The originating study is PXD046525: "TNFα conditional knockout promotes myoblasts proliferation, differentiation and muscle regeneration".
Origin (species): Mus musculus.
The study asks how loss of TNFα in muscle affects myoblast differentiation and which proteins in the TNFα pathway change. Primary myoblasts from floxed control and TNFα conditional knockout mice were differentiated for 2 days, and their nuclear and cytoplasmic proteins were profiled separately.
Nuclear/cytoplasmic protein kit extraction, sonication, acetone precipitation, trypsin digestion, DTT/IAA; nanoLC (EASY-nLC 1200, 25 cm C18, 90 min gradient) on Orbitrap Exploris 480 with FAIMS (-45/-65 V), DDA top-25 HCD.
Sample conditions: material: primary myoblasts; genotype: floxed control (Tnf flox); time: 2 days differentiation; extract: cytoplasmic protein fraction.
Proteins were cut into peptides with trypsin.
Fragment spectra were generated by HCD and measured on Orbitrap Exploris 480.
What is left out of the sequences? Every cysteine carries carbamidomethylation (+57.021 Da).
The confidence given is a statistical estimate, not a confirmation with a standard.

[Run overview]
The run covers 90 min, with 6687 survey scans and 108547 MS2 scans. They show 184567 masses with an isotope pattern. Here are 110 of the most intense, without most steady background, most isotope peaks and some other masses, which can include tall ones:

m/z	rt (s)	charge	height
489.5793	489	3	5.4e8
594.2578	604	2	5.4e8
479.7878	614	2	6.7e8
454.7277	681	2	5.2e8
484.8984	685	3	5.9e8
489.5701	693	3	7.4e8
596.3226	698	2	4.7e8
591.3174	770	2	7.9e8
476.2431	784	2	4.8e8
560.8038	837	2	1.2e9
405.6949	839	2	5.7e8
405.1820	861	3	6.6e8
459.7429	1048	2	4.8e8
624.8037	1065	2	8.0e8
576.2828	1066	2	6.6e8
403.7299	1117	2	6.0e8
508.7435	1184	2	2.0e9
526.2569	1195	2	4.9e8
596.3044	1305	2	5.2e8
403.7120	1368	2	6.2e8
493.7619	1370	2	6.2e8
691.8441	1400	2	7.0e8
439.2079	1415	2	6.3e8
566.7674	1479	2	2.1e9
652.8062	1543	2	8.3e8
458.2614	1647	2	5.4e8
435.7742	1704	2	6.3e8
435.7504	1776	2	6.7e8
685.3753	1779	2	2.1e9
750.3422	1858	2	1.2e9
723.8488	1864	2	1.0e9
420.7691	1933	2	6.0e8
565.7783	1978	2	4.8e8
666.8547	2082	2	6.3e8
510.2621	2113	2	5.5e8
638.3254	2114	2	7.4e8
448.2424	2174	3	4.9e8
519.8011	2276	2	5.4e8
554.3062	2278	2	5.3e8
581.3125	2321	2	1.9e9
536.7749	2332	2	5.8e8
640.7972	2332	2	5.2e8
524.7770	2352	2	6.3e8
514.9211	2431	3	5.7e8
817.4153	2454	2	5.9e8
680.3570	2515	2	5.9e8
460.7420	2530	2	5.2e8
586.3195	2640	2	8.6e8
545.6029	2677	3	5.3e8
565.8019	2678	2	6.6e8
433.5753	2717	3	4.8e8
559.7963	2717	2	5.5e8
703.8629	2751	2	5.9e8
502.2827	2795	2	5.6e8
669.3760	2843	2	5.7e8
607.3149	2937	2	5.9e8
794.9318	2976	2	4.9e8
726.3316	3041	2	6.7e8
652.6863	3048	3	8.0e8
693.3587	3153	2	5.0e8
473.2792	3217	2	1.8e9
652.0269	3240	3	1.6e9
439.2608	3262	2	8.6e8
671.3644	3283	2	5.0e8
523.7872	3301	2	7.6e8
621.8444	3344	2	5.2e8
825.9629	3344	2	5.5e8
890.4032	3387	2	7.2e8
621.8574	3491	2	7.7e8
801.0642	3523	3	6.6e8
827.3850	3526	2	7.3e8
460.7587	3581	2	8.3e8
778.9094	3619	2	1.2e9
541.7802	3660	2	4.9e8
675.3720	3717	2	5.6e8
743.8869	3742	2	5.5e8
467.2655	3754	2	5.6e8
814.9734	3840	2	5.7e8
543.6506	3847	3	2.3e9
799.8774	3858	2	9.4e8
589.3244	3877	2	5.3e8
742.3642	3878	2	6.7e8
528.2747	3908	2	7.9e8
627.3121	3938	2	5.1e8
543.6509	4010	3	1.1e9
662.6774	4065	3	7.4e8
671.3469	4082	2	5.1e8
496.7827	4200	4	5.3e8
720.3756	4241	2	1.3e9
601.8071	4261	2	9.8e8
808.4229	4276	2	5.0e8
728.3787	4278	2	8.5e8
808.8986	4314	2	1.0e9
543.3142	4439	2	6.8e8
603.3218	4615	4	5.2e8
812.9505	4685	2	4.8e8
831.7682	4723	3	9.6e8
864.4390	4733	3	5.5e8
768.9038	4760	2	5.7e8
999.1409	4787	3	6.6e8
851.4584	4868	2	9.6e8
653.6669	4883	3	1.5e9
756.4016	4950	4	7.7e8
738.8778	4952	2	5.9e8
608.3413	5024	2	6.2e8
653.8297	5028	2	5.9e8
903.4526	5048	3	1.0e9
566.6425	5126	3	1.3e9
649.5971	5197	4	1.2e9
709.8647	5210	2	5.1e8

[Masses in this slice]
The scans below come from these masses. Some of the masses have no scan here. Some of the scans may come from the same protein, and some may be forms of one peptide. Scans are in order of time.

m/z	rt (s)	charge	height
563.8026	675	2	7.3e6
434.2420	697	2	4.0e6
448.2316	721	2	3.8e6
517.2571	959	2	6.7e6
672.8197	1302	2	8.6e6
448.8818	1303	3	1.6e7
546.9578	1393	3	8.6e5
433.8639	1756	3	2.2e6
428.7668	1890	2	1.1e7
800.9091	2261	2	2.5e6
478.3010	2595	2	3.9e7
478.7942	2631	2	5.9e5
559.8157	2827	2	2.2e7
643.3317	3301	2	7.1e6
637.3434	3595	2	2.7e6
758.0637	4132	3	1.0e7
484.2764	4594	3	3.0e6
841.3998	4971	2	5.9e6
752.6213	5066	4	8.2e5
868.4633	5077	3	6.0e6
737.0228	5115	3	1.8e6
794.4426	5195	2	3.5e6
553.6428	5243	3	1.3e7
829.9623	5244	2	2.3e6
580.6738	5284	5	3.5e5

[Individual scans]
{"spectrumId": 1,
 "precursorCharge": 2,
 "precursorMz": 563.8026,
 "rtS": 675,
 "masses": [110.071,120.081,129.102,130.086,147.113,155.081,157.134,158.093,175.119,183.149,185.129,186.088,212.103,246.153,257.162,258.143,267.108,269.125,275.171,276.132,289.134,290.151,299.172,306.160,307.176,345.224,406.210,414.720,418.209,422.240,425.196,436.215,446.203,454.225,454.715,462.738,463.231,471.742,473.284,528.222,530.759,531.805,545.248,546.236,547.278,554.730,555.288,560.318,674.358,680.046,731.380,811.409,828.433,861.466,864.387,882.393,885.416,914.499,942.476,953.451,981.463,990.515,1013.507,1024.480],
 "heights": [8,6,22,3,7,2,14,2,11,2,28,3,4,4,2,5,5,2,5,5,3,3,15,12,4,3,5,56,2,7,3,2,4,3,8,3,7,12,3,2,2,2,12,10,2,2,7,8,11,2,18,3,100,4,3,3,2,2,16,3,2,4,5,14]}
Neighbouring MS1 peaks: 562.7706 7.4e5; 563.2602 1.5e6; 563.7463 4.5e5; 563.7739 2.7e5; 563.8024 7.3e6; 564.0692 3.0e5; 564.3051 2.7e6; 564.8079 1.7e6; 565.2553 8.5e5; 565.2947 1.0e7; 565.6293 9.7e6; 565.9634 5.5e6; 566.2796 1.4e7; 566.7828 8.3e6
Annotation: 175.119 y1; 246.153 y2; 345.224 y3; 473.284 y4; 560.318 y5; 674.358 y6; 731.380 y7; 828.433 y8; 414.720 y8²⁺; 942.476 y9; 471.742 y9²⁺; 1013.507 y10; 185.129 b2; 299.172 b3; 158.093 y1-NH3; 811.409 y8-NH3; 406.210 y8-NH3²⁺; 462.738 y9-H2O²⁺; 463.231 y9-NH3²⁺; 436.215 b5-NH3; 157.134 a2; 555.288 precursor-NH3²⁺; 155.081 internal-PG; 186.088 internal-AN; 212.103 internal-NP; 269.125 internal-NPG
Peptide: LANPGNSQVAR - firm

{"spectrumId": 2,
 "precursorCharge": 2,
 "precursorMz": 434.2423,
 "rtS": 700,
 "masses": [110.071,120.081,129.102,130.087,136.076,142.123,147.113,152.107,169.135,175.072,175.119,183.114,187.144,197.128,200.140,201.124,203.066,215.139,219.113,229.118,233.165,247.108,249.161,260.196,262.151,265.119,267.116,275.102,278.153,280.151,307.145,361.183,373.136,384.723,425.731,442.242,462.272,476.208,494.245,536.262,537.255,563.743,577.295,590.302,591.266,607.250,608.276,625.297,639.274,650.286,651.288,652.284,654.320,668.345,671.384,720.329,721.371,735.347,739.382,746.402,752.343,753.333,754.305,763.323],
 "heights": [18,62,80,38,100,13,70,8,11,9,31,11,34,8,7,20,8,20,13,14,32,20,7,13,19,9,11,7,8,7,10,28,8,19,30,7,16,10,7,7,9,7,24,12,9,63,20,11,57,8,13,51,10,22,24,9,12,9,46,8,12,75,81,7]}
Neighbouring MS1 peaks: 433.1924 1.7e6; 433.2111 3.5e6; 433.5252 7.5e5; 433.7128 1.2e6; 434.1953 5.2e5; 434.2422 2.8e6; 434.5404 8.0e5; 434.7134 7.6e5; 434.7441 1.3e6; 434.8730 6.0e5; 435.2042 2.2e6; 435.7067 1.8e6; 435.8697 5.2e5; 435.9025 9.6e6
Annotation: 147.113 y1; 260.196 y2; 668.345 y5; 739.382 y6; 200.140 b2; 608.276 b5; 721.371 b6; 361.183 b6²⁺; 129.102 y1-H2O; 130.087 y1-NH3; 183.114 b2-NH3; 591.266 b5-NH3; 425.731 precursor-NH3²⁺; 120.081 immonium F
Peptide: KACTFIK - good

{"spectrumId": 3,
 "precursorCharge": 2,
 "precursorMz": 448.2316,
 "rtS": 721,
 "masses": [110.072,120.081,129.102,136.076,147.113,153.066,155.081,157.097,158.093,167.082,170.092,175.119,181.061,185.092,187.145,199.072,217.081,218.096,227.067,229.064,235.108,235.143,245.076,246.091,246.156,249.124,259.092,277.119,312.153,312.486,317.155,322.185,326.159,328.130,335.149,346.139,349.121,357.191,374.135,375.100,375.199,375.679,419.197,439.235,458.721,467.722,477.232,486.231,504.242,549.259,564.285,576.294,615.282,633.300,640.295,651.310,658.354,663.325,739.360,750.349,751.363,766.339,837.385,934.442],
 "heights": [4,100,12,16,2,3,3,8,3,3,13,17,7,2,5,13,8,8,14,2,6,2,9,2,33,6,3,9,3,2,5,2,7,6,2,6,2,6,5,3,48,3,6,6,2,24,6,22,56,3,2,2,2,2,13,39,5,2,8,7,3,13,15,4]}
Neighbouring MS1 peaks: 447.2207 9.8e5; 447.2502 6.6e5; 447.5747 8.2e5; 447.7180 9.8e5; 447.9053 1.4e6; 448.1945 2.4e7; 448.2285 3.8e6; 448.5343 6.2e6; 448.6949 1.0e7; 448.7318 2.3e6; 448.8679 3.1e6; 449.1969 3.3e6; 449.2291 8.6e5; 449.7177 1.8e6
Annotation: 147.113 y1; 477.232 y5; 640.295 y6; 739.360 y7; 157.097 b2; 129.102 a2; 136.076 immonium Y
Peptide: GVVYGTDGK - good
Another precursor seems to contribute: EDFEEAR/2 at m/z 448.19, with 175.119 y1; 245.076 b2; 246.156 y2; 375.199 y3; 504.242 y4; 651.310 y5; 766.339 y6

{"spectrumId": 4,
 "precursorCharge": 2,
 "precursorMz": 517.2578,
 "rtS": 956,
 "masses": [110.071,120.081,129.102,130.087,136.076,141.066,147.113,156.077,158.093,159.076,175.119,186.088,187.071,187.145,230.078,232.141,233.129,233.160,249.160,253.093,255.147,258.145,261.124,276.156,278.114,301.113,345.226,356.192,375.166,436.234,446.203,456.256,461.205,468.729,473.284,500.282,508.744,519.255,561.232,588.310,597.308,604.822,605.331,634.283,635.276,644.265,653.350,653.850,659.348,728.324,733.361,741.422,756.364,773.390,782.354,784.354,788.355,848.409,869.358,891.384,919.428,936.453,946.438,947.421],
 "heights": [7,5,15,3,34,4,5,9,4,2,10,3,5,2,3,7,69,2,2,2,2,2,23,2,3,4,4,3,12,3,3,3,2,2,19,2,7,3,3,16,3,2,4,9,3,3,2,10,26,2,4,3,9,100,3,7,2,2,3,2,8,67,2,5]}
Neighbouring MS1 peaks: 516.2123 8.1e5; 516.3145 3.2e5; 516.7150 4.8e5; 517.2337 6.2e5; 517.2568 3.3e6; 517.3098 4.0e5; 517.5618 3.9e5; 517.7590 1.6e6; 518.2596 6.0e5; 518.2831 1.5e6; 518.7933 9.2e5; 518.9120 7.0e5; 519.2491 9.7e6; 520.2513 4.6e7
Annotation: 175.119 y1; 232.141 y2; 345.226 y3; 473.284 y4; 588.310 y5; 659.348 y6; 773.390 y7; 936.453 y8; 468.729 y8²⁺; 261.124 b2; 375.166 b3; 446.203 b4; 561.232 b5; 158.093 y1-NH3; 456.256 y4-NH3; 756.364 y7-NH3; 919.428 y8-NH3; 233.129 a2; 508.744 precursor-NH3²⁺; 159.076 internal-AD-CO; 186.088 internal-NA; 187.071 internal-AD; 278.114 internal-YN; 301.113 internal-NAD; 136.076 immonium Y
Peptide: PYNADQLGR - firm

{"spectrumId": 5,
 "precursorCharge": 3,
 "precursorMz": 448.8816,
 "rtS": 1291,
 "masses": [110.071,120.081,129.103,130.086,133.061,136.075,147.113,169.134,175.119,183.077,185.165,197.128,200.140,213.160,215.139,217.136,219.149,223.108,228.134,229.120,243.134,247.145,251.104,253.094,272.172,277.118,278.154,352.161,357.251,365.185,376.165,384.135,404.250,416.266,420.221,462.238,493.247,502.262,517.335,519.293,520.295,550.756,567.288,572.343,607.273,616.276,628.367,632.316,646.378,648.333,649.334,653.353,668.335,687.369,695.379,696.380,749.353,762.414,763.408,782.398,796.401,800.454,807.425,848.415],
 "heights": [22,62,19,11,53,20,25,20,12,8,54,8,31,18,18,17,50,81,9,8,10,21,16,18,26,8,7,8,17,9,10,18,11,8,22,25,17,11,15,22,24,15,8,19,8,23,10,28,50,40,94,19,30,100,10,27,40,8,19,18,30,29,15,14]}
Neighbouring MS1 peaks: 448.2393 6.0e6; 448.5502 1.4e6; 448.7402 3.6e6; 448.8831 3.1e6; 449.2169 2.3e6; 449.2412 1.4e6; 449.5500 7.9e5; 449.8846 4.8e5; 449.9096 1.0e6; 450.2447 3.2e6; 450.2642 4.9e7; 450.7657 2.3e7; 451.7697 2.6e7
Annotation: 147.113 y1; 278.154 y2; 365.185 y3; 462.238 y4; 749.353 y7; 848.415 y8; 493.247 y9²⁺; 550.756 y10²⁺; 616.276 y11²⁺; 129.103 y1-H2O; 130.086 y1-NH3; 223.108 y4-NH3²⁺; 607.273 y11-H2O²⁺; 217.136 a2; 352.161 internal-DHV; 384.135 internal-MDH; 110.071 immonium H
Peptide: LMDHVGTEPSMK - firm

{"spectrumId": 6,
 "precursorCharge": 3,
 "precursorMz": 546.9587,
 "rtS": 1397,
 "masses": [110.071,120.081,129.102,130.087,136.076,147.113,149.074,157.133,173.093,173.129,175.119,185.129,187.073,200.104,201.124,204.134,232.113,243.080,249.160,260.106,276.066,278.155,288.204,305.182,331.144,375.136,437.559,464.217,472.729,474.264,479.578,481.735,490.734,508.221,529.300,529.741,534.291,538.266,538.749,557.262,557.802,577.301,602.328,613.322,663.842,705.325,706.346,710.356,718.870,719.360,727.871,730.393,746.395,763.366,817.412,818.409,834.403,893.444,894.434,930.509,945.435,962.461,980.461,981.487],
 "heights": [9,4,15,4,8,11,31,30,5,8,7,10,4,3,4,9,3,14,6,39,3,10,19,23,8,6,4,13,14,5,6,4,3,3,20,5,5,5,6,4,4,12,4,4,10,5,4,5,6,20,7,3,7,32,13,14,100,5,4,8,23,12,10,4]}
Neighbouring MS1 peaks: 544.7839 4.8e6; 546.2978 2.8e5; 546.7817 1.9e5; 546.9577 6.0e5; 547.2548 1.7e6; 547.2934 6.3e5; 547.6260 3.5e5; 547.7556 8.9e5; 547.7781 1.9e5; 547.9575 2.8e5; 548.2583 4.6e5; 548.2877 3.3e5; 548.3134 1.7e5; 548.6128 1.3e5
Annotation: 175.119 y1; 288.204 y2; 474.264 y4; 602.328 y5; 730.393 y6; 817.412 y7; 930.509 y8; 534.291 y9²⁺; 613.322 y11²⁺; 663.842 y12²⁺; 727.871 y13²⁺; 185.129 b2; 718.870 y13-H2O²⁺; 719.360 y13-NH3²⁺; 157.133 a2; 110.071 immonium H
Peptide: ALQTASHLSQQADLR - firm

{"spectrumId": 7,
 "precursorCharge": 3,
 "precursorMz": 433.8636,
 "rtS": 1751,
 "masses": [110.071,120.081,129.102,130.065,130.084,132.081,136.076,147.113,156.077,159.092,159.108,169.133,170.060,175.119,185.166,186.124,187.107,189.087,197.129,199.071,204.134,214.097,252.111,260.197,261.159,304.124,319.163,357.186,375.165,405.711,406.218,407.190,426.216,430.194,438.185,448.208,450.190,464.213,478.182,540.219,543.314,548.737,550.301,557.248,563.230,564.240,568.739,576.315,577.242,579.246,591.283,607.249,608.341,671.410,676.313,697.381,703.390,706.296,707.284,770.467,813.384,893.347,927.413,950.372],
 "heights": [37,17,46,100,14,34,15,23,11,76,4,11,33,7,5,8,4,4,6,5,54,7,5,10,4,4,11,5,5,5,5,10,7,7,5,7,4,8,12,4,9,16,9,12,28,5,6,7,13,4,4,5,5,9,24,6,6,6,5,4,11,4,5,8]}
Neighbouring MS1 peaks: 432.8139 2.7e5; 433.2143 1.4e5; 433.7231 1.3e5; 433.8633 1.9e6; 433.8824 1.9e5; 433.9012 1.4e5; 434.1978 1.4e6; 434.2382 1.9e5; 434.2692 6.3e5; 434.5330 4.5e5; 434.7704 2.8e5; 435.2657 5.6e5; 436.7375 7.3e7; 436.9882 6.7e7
Annotation: 147.113 y1; 204.134 y2; 319.163 y3; 448.208 y4; 563.230 y5; 676.313 y6; 813.384 y7; 407.190 y7²⁺; 927.413 y8; 464.213 y8²⁺; 557.248 y9²⁺; 548.737 b8²⁺; 577.242 b9²⁺; 129.102 y1-H2O; 130.084 y1-NH3; 186.124 y2-H2O; 187.107 y2-NH3; 430.194 y4-H2O; 607.249 b4-NH3; 304.124 b4-NH3²⁺; 540.219 b8-NH3²⁺; 252.111 internal-NH; 438.185 internal-WNH; 110.071 immonium H; 159.092 immonium W
Peptide: WWNHIDEDGK - firm

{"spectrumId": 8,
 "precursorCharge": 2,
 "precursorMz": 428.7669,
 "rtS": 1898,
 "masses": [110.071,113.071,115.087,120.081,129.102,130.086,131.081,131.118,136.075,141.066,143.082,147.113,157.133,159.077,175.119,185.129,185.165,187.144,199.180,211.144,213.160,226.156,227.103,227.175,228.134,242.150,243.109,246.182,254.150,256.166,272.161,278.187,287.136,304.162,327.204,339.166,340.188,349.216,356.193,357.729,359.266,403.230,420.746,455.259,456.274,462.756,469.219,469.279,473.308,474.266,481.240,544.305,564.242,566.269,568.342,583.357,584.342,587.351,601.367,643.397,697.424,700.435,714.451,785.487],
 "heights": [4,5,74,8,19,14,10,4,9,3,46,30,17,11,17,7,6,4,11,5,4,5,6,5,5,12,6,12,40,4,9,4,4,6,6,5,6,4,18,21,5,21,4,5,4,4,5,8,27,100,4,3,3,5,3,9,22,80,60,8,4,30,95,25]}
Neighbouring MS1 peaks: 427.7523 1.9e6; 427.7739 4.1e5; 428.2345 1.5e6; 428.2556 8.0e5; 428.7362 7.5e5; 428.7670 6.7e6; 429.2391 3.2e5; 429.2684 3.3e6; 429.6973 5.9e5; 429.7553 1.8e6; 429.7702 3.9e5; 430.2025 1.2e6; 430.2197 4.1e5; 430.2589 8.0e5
Annotation: 147.113 y1; 246.182 y2; 359.266 y3; 473.308 y4; 601.367 y5; 714.451 y6; 357.729 y6²⁺; 785.487 y7; 143.082 b2; 256.166 b3; 129.102 y1-H2O; 130.086 y1-NH3; 584.342 y5-NH3; 697.424 y6-NH3; 349.216 y6-NH3²⁺; 481.240 b5-NH3; 115.087 a2; 157.133 internal-AL-CO; 185.129 internal-AL; 185.165 internal-LV-CO; 213.160 internal-LV; 228.134 internal-NL; 242.150 internal-LQ; 243.109 internal-QN; 327.204 internal-NLV; 356.193 internal-LQN; 455.259 internal-QNLV; 469.279 internal-LQNL
Peptide: AALQNLVK - firm

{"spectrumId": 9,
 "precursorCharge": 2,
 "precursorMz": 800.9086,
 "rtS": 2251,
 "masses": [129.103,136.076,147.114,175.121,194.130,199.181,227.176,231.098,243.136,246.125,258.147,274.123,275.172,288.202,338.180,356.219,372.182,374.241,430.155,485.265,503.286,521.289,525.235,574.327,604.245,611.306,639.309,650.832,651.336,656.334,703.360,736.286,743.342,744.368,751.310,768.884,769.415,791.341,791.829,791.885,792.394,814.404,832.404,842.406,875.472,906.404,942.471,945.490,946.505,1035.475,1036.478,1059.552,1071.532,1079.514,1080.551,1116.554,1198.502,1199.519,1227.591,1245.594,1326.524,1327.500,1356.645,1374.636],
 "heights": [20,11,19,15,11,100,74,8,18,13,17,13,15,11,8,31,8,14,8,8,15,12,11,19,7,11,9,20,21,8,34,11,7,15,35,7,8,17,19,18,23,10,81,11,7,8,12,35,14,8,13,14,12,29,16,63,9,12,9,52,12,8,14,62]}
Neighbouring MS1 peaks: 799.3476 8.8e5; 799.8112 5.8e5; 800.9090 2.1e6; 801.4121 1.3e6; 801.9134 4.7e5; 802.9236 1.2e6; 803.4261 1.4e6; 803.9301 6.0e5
Annotation: 147.114 y1; 275.172 y2; 374.241 y3; 503.286 y4; 574.327 y5; 703.360 y6; 832.404 y7; 945.490 y8; 1059.552 y9; 1116.554 y10; 1245.594 y11; 1374.636 y12; 744.368 y13²⁺; 227.176 b2; 356.219 b3; 485.265 b4; 656.334 b6; 769.415 b7; 1227.591 b11; 129.103 y1-H2O; 258.147 y2-NH3; 814.404 y7-H2O; 1356.645 y12-H2O; 639.309 b6-NH3; 199.181 a2; 792.394 precursor-NH3²⁺; 243.136 internal-LE
Peptide: LLEEGNIEEAEVQK - firm

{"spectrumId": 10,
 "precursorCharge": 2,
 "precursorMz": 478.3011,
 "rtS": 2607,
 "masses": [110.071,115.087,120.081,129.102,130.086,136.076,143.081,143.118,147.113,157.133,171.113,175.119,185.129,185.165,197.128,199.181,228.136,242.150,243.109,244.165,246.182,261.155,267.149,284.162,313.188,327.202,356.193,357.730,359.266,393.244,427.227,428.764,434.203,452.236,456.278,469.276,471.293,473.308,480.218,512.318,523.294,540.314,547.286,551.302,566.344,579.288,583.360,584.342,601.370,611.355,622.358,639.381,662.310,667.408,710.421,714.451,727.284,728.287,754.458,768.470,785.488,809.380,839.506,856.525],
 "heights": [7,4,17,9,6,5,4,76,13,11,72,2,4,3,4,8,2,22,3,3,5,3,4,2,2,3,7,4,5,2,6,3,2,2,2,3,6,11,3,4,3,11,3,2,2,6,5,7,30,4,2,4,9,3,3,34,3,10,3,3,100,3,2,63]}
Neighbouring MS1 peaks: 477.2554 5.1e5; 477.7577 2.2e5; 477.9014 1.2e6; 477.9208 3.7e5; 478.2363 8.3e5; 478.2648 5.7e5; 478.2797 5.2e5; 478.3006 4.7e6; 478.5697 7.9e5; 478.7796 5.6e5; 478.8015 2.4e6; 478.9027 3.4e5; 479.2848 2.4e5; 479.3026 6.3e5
Compared with scan 8, this peptide measures about 99.07 Da heavier. Recurring here: scan 8's y1, y2, y3, y4, y5, y6, y6²⁺ and y7. Shifted by that mass: that scan's b2 to 242.150 (b3 here).
Annotation: 147.113 y1; 246.182 y2; 359.266 y3; 473.308 y4; 601.370 y5; 714.451 y6; 357.730 y6²⁺; 785.488 y7; 393.244 y7²⁺; 856.525 y8; 428.764 y8²⁺; 171.113 b2; 242.150 b3; 710.421 b7; 129.102 y1-H2O; 130.086 y1-NH3; 456.278 y4-NH3; 584.342 y5-NH3; 839.506 y8-NH3; 143.118 a2; 115.087 internal-AA-CO; 143.081 internal-AA; 157.133 internal-AL-CO; 185.129 internal-AL; 228.136 internal-NL; 243.109 internal-QN; 313.188 internal-ALQ; 327.202 internal-NLV; 356.193 internal-LQN; 427.227 internal-ALQN; 469.276 internal-LQNL
Peptide: VAALQNLVK - firm

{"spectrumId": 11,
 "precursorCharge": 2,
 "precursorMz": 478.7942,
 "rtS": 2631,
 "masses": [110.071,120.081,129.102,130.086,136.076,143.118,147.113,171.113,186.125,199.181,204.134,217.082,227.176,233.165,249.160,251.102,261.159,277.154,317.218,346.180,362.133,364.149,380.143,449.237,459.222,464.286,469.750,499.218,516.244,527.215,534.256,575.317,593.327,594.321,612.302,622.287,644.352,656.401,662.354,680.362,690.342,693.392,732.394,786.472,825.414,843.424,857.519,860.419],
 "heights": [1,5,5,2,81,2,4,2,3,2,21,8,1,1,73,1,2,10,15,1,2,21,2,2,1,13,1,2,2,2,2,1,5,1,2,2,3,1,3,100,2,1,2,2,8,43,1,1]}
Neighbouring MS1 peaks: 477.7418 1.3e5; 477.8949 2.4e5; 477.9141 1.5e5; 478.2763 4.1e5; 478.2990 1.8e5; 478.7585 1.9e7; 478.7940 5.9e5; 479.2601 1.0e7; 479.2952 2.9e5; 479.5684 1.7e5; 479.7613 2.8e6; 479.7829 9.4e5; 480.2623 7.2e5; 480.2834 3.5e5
Annotation: 147.113 y1; 786.472 y7; 857.519 y8; 171.113 b2; 129.102 y1-H2O; 130.086 y1-NH3; 693.392 b7-H2O; 143.118 a2
Peptide: VAALQN(deam)LVK - speculative

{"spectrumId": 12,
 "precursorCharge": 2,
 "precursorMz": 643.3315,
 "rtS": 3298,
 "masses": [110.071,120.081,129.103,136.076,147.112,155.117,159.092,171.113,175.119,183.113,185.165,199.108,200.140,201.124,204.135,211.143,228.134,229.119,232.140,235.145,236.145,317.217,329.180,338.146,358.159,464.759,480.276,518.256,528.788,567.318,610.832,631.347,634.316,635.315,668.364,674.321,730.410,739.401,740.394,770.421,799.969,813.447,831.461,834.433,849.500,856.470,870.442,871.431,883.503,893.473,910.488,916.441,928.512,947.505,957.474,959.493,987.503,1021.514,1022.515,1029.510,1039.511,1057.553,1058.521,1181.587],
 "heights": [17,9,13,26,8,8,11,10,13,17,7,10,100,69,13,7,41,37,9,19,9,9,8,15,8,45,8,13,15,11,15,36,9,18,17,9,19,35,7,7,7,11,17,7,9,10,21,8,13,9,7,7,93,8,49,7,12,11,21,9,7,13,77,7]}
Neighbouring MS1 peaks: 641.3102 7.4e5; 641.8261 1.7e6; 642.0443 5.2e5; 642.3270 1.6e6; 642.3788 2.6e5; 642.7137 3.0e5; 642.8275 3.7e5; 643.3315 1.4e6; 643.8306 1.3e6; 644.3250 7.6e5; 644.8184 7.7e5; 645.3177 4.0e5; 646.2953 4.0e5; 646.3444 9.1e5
Annotation: 147.112 y1; 204.135 y2; 317.217 y3; 480.276 y4; 567.318 y5; 668.364 y6; 739.401 y7; 870.442 y8; 957.474 y9; 1058.521 y10; 228.134 b2; 329.180 b3; 129.103 y1-H2O; 200.140 a2; 634.316 precursor-H2O²⁺; 136.076 immonium Y
Peptide: NLTSMATSYLGK - good

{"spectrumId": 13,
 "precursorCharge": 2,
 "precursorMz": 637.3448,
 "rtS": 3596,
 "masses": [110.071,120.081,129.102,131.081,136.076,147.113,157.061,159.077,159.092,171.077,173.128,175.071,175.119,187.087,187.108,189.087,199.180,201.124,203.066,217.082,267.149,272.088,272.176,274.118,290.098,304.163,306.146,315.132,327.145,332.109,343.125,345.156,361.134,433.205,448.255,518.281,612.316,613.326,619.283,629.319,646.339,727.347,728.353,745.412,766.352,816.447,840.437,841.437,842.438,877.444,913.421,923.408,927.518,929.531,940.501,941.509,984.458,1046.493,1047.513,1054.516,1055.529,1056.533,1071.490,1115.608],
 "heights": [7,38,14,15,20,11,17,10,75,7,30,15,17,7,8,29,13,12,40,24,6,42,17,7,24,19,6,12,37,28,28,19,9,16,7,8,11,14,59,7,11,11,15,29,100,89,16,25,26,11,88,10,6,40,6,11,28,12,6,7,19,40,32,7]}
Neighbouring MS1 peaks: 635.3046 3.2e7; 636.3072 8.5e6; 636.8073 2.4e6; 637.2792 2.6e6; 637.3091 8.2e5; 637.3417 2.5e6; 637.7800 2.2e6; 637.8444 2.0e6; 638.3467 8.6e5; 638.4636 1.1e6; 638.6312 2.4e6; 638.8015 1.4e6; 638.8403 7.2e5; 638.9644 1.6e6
Annotation: 147.113 y1; 518.281 y4; 646.339 y5; 745.412 y6; 816.447 y7; 929.531 y8; 1115.608 y9; 159.077 b2; 345.156 b3; 129.102 y1-H2O; 629.319 y5-NH3; 327.145 b3-H2O; 131.081 a2; 159.092 immonium W
Peptide: ASWIAVQELEK - firm

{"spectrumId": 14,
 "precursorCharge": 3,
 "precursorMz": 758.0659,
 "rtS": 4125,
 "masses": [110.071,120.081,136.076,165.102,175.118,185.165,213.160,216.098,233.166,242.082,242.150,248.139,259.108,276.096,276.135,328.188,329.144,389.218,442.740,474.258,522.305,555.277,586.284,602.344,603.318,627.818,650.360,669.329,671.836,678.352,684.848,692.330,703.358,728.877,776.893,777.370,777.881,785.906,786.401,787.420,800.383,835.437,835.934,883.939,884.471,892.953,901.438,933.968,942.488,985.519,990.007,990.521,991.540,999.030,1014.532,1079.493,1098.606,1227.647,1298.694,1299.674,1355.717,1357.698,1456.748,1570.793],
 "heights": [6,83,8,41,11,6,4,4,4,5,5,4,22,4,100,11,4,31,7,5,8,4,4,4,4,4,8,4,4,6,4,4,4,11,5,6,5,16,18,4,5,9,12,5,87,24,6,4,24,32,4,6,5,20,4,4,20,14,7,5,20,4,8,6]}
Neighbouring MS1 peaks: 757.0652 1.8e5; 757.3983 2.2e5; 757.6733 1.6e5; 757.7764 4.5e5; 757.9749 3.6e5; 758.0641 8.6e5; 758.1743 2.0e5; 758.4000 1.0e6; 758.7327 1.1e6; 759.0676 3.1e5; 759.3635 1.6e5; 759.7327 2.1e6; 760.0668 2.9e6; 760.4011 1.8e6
Annotation: 175.118 y1; 522.305 y4; 650.360 y5; 787.420 y6; 884.471 y7; 442.740 y7²⁺; 985.519 y8; 1098.606 y9; 1227.647 y10; 1298.694 y11; 1355.717 y12; 678.352 y12²⁺; 1456.748 y13; 728.877 y13²⁺; 1570.793 y14; 785.906 y14²⁺; 835.437 y15²⁺; 892.953 y16²⁺; 942.488 y17²⁺; 999.030 y18²⁺; 276.135 b2; 389.218 b3; 603.318 b5; 776.893 y14-H2O²⁺; 883.939 y16-H2O²⁺; 933.968 y17-NH3²⁺; 990.007 y18-H2O²⁺; 990.521 y18-NH3²⁺; 259.108 b2-NH3; 586.284 b5-NH3; 248.139 a2; 185.165 internal-LV-CO; 213.160 internal-LV; 216.098 internal-NT; 242.150 internal-QL; 328.188 internal-LVD; 329.144 internal-DVN; 110.071 immonium H; 120.081 immonium F; 786.401 y14²⁺ 13C; 835.934 y15²⁺ 13C
Peptide: FQLVDVNTGAELTPHQTFVR - firm

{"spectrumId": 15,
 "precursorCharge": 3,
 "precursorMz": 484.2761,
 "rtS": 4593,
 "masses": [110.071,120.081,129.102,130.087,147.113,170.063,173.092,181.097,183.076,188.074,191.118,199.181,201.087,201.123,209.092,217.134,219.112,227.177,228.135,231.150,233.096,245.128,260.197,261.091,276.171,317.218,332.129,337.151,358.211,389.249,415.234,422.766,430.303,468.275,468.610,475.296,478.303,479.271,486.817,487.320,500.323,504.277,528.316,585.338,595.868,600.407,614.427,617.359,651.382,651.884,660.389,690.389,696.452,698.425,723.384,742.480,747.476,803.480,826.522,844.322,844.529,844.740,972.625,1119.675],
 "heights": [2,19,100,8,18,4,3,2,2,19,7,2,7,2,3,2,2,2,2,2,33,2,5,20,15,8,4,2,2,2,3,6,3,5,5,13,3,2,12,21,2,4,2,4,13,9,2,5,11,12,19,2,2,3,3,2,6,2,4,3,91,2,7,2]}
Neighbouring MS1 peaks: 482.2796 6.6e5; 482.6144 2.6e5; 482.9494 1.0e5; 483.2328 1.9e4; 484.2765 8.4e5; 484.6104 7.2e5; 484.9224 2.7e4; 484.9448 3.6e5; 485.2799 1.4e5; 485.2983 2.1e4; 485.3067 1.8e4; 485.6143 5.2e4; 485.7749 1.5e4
Annotation: 147.113 y1; 260.197 y2; 317.218 y3; 430.303 y4; 487.320 y5; 600.407 y6; 747.476 y7; 844.529 y8; 422.766 y8²⁺; 972.625 y9; 486.817 y9²⁺; 595.868 y11²⁺; 660.389 y12²⁺; 261.091 b2; 332.129 b3; 129.102 y1-H2O; 130.087 y1-NH3; 478.303 y9-NH3²⁺; 651.382 y12-H2O²⁺; 233.096 a2; 173.092 internal-EA-CO; 183.076 internal-EA-H2O; 191.118 internal-AF-CO; 201.087 internal-EA; 217.134 internal-PF-CO; 219.112 internal-AF; 228.135 internal-GIG; 245.128 internal-PF; 276.171 internal-FK; 358.211 internal-PFL; 415.234 internal-PFLG; 528.316 internal-PFLGI; 585.338 internal-PFLGIG; 120.081 immonium F; 651.884 y12-H2O²⁺ 13C
Peptide: MEAFKPFLGIGLK - firm

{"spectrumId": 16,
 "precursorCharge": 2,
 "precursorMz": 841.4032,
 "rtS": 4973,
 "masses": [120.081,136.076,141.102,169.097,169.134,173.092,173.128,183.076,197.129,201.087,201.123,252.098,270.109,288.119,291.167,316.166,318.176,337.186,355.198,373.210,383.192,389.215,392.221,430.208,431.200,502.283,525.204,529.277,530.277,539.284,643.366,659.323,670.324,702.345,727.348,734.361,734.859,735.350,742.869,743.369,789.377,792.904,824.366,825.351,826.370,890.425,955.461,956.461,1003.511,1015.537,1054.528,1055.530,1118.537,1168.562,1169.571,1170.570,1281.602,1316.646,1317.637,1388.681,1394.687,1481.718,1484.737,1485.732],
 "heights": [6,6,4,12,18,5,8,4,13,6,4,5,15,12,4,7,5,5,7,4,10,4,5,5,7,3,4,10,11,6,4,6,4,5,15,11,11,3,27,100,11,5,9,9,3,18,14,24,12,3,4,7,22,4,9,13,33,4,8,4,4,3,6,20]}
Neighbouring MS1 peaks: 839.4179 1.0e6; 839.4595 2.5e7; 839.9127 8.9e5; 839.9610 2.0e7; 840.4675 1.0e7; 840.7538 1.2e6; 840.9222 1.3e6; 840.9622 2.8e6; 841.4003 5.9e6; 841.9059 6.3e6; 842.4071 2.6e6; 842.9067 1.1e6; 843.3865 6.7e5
Annotation: 291.167 y3; 539.284 y5; 702.345 y6; 789.377 y7; 890.425 y8; 1003.511 y9; 1118.537 y10; 1281.602 y11; 1394.687 y12; 1481.718 y13; 201.087 b2; 288.119 b3; 183.076 b2-H2O; 270.109 b3-H2O; 383.192 b4-H2O; 173.092 a2; 120.081 immonium F; 136.076 immonium Y
Peptide: EASIYDLTSYFTGSK - firm

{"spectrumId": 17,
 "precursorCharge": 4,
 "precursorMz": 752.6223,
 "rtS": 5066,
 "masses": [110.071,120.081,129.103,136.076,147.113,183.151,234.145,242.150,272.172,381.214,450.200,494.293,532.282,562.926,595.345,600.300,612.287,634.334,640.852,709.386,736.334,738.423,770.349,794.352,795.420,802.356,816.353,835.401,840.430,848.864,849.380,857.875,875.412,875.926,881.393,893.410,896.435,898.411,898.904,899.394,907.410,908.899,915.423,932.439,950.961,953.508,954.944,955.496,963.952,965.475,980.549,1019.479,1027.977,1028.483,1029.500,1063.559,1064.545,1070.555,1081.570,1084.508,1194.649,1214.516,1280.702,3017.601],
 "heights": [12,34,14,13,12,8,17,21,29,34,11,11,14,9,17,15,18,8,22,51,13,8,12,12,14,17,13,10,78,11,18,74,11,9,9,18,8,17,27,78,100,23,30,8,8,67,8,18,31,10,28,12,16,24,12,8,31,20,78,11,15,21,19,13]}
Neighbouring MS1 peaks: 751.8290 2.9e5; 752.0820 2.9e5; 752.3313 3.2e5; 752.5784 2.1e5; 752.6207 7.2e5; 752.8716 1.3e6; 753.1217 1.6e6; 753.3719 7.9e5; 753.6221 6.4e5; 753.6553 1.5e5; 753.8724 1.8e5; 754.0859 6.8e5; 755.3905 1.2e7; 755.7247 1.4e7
Annotation: 147.113 y1; 234.145 y2; 381.214 y3; 494.293 y4; 595.345 y5; 709.386 y6; 840.430 y7; 953.508 y8; 1081.570 y9; 1194.649 y10; 965.475 y25³⁺; 612.287 b5; 770.349 b7; 899.394 b8; 450.200 b8²⁺; 1214.516 b11; 736.334 b13²⁺; 857.875 b15²⁺; 907.410 b16²⁺; 963.952 b17²⁺; 1027.977 b18²⁺; 1084.508 b19²⁺; 129.103 y1-H2O; 1063.559 y9-H2O; 1064.545 y9-NH3; 532.282 y9-H2O²⁺; 881.393 b8-H2O; 848.864 b15-H2O²⁺; 898.411 b16-H2O²⁺; 898.904 b16-NH3²⁺; 954.944 b17-H2O²⁺; 1019.479 b18-NH3²⁺; 242.150 internal-IQ; 110.071 immonium H; 120.081 immonium F; 1028.483 b18²⁺ 13C
Peptide: LM(ox)DHVGTEPSMKEDQVIQLMNTIFSK - firm

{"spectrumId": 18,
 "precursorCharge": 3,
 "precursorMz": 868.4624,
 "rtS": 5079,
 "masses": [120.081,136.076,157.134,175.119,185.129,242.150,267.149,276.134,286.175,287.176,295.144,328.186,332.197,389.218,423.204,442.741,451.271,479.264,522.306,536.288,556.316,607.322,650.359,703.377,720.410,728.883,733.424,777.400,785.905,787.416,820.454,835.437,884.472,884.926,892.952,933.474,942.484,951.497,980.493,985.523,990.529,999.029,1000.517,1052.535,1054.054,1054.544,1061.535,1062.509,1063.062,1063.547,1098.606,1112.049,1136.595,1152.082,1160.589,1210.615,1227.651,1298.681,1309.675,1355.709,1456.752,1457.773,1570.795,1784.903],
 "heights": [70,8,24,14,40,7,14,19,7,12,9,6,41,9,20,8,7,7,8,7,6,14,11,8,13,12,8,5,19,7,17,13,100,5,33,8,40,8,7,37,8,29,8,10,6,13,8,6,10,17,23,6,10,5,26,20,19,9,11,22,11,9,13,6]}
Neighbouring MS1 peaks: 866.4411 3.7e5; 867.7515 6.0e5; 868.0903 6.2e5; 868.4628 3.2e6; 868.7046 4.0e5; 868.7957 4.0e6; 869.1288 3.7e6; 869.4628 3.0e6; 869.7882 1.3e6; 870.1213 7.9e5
Compared with scan 14, this peptide measures about 331.19 Da heavier. Recurring here: scan 14's y13, y13²⁺, y14, y14²⁺, y15²⁺, y16²⁺, y17²⁺ and y18²⁺. Moved by the same mass: scan 14's b2 to 607.322 (b5 here), b3 to 720.410 (b6 here).
Annotation: 175.119 y1; 522.306 y4; 650.359 y5; 787.416 y6; 884.472 y7; 442.741 y7²⁺; 985.523 y8; 1098.606 y9; 1227.651 y10; 1298.681 y11; 1355.709 y12; 1456.752 y13; 728.883 y13²⁺; 1570.795 y14; 785.905 y14²⁺; 835.437 y15²⁺; 1784.903 y16; 892.952 y16²⁺; 942.484 y17²⁺; 999.029 y18²⁺; 1063.062 y19²⁺; 1136.595 y20²⁺; 185.129 b2; 332.197 b3; 479.264 b4; 607.322 b5; 720.410 b6; 1210.615 y10-NH3; 777.400 y14-NH3²⁺; 933.474 y17-H2O²⁺; 1054.054 y19-H2O²⁺; 1054.544 y19-NH3²⁺; 703.377 b6-NH3; 157.134 a2; 451.271 a4; 242.150 internal-QL; 267.149 internal-FF-CO; 276.134 internal-FQ; 295.144 internal-FF; 328.186 internal-LVD; 389.218 internal-FQL; 423.204 internal-FFQ; 536.288 internal-LFFQ; 120.081 immonium F
Peptide: ALFFQLVDVNTGAELTPHQTFVR - firm

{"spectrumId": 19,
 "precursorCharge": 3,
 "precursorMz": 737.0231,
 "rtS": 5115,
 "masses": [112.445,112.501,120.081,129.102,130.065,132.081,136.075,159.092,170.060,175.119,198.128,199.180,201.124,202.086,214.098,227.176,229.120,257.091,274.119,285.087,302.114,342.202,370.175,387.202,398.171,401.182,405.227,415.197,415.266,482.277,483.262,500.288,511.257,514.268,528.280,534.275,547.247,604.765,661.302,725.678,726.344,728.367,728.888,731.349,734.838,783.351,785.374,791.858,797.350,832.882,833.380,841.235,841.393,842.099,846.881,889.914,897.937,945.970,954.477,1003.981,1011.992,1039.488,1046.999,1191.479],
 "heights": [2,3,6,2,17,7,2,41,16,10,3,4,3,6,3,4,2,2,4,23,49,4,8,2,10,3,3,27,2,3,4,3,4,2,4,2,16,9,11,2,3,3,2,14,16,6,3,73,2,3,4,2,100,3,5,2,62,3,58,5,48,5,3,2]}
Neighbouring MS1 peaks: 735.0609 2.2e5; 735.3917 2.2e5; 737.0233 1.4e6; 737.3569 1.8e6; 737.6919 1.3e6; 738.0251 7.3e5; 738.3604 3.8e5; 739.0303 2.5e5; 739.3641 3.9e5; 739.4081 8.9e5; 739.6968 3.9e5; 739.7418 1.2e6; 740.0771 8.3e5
Annotation: 175.119 y1; 405.227 y3; 534.275 y4; 547.247 y8²⁺; 604.765 y9²⁺; 661.302 y10²⁺; 734.838 y11²⁺; 791.858 y12²⁺; 841.393 y13²⁺; 897.937 y14²⁺; 954.477 y15²⁺; 1011.992 y16²⁺; 302.114 b2; 415.197 b3; 528.280 b4; 1191.479 y9-NH3; 783.351 y12-NH3²⁺; 832.882 y13-NH3²⁺; 945.970 y15-NH3²⁺; 274.119 a2; 387.202 a3; 500.288 a4; 731.349 precursor-NH3³⁺; 199.180 internal-LL-CO; 201.124 internal-DL-CO; 227.176 internal-LL; 229.120 internal-DL; 342.202 internal-DLL; 120.081 immonium F; 159.092 immonium W; 833.380 y13-NH3²⁺ 13C
Peptide: WDLLVNFLDCNREEMVR - firm

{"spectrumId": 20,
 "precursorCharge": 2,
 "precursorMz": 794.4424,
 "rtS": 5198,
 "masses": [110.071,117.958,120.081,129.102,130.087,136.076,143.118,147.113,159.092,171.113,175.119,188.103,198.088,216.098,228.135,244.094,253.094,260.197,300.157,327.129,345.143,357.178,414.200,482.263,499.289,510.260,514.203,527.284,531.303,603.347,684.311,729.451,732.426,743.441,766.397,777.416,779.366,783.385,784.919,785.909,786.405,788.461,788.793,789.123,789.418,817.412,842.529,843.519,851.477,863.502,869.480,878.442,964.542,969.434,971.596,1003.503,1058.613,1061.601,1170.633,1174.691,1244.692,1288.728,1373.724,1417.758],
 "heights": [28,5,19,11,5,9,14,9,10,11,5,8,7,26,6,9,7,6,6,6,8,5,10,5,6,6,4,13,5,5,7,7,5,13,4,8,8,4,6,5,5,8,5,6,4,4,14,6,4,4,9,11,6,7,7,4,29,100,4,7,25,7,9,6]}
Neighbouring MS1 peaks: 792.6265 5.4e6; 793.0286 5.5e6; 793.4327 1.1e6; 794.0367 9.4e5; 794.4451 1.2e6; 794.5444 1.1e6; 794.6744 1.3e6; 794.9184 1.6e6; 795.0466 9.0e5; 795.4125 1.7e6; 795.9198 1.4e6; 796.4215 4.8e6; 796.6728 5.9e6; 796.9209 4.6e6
Annotation: 175.119 y1; 603.347 y5; 863.502 y7; 964.542 y8; 1061.601 y9; 531.303 y9²⁺; 1174.691 y10; 1288.728 y11; 1417.758 y12; 171.113 b2; 300.157 b3; 414.200 b4; 527.284 b5; 510.260 b5-NH3; 143.118 a2; 499.289 a5; 357.178 internal-ENL; 120.081 immonium F
Peptide: AVENLPTFLVELSR - firm

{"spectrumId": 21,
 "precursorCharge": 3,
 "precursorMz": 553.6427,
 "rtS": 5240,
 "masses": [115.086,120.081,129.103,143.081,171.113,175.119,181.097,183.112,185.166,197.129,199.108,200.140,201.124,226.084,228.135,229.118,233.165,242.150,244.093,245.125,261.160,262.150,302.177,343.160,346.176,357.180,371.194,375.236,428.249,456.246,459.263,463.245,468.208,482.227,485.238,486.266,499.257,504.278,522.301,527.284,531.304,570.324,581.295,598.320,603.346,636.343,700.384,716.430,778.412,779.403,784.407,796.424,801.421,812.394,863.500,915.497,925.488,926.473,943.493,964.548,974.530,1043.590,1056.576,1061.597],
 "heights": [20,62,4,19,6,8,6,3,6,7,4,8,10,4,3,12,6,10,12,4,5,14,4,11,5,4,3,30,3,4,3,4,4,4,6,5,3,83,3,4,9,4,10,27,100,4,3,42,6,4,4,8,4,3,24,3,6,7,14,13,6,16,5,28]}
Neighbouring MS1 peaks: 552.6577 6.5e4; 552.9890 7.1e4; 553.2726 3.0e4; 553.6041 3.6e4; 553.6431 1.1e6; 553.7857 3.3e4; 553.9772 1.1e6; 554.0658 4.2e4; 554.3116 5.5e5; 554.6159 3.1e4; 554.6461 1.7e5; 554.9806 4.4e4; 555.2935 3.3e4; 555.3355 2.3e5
Compared with scan 20, the neutral mass is about 71.04 Da heavier. Shared peaks include scan 20's y1, y5, y7, y8, y9 and y9²⁺. Moved by the same mass: that scan's b2 to 242.150 (b3 here), b3 to 371.194 (b4 here), b4 to 485.238 (b5 here), b5 to 598.320 (b6 here).
Annotation: 175.119 y1; 262.150 y2; 375.236 y3; 504.278 y4; 603.346 y5; 302.177 y5²⁺; 716.430 y6; 863.500 y7; 964.548 y8; 1061.597 y9; 531.304 y9²⁺; 143.081 b2; 242.150 b3; 371.194 b4; 485.238 b5; 598.320 b6; 796.424 b8; 943.493 b9; 1056.576 b10; 245.125 y2-NH3; 486.266 y4-H2O; 1043.590 y9-H2O; 522.301 y9-H2O²⁺; 700.384 y12-H2O²⁺; 468.208 b5-NH3; 581.295 b6-NH3; 778.412 b8-H2O; 925.488 b9-H2O; 115.086 a2; 570.324 a6; 915.497 a9; 171.113 internal-AV; 181.097 internal-PT-H2O; 183.112 internal-LS-H2O; 199.108 internal-PT; 200.140 internal-NL-CO; 201.124 internal-LS; 226.084 internal-EN-H2O; 228.135 internal-NL; 229.118 internal-VE; 233.165 internal-FL-CO; 244.093 internal-EN; 261.160 internal-FL; 343.160 internal-VEN; 346.176 internal-PTF; 357.180 internal-ENL; 456.246 internal-VENL; 459.263 internal-LPTF; 120.081 immonium F
Peptide: AAVENLPTFLVELSR - firm

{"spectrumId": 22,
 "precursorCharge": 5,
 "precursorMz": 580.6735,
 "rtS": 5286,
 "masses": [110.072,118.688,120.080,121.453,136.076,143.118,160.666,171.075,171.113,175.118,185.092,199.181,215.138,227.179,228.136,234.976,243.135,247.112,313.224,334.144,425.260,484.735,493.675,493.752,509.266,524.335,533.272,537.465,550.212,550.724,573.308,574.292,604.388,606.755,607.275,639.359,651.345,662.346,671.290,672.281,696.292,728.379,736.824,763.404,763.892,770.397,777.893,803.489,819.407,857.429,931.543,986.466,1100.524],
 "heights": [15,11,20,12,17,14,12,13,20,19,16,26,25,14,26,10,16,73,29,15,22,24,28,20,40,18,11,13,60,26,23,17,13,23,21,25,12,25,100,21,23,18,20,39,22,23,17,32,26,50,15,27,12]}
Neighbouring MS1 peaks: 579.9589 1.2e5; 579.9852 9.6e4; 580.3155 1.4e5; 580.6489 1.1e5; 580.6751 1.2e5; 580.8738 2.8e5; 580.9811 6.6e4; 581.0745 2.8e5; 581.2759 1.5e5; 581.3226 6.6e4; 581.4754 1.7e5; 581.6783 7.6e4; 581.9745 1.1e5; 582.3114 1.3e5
Annotation: 175.118 y1; 425.260 y3; 524.335 y4; 639.359 y5; 770.397 y6; 857.429 y7; 986.466 y8; 493.675 b8²⁺; 671.290 b11²⁺; 484.735 y8-H2O²⁺; 662.346 y11-NH3²⁺; 110.072 immonium H; 136.076 immonium Y
Peptide: DMAHCHAYLLEMSQLLESMDVLHR - good

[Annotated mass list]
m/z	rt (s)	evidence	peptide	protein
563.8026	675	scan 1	LANPGNSQVAR	Kpnb1
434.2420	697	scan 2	KACTFIK	Rpn2
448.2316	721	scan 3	GVVYGTDGK	Casp8
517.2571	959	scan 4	PYNADQLGR	Pgpep1
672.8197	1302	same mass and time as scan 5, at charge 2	LMDHVGTEPSMK	Rpn2
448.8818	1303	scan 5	LMDHVGTEPSMK	Rpn2
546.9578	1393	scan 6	ALQTASHLSQQADLR	Rpn2
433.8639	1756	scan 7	WWNHIDEDGK	Tvp23b
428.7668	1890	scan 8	AALQNLVK	Kpnb1
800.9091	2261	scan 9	LLEEGNIEEAEVQK	Osbpl3
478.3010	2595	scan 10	VAALQNLVK	Kpnb1
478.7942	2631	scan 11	VAALQN(deam)LVK (only a guess)	Kpnb1, if the peptide is right
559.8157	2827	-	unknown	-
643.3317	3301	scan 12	NLTSMATSYLGK	Tvp23b
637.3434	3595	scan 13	ASWIAVQELEK	Pgpep1
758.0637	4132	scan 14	FQLVDVNTGAELTPHQTFVR	Rpn2
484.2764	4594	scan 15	MEAFKPFLGIGLK	Kpnb1
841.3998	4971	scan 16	EASIYDLTSYFTGSK	Casp8
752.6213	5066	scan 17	LM(ox)DHVGTEPSMKEDQVIQLMNTIFSK	Rpn2
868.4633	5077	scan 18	ALFFQLVDVNTGAELTPHQTFVR	Rpn2
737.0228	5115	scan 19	WDLLVNFLDCNREEMVR	Casp8
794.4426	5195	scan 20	AVENLPTFLVELSR	Kpnb1
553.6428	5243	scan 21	AAVENLPTFLVELSR	Kpnb1
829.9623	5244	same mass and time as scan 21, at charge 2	AAVENLPTFLVELSR	Kpnb1
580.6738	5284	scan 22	DMAHCHAYLLEMSQLLESMDVLHR	Osbpl3

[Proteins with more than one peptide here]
- Scans 1, 8, 10, 15, 20 and 21: 6 peptides of Importin subunit beta-1 (Kpnb1, P70168). These scans cover residues 28-42, 44-54, 235-243 and 647-659 of its 876 residues. Scan 11 may belong here too.
- Scans 2, 5, 6, 14, 17 and 18: 6 peptides of Dolichyl-diphosphooligosaccharide--protein glycosyltransferase subunit 2 (Rpn2, Q9DBG6). These scans cover residues 70-76, 164-178, 218-243 and 415-437 of its 631 residues.
- Scans 3, 16 and 19: 3 peptides of Caspase-8 (Casp8, O89110). These scans cover residues 72-88 and 323-346 of its 480 residues.
- Scans 4 and 13: 2 peptides of Pyroglutamyl-peptidase 1 (Pgpep1, Q9ESW8). These scans cover residues 23-33 and 175-183 of its 209 residues.
- Scans 7 and 12: 2 peptides of Golgi apparatus membrane protein TVP23 homolog B (Tvp23b, Q9D8T4). These scans cover residues 92-101 and 181-192 of its 205 residues.
- Scans 9 and 22: 2 peptides of Oxysterol-binding protein-related protein 3 (Osbpl3, Q9DBS9). These scans cover residues 224-247 and 784-797 of its 855 residues.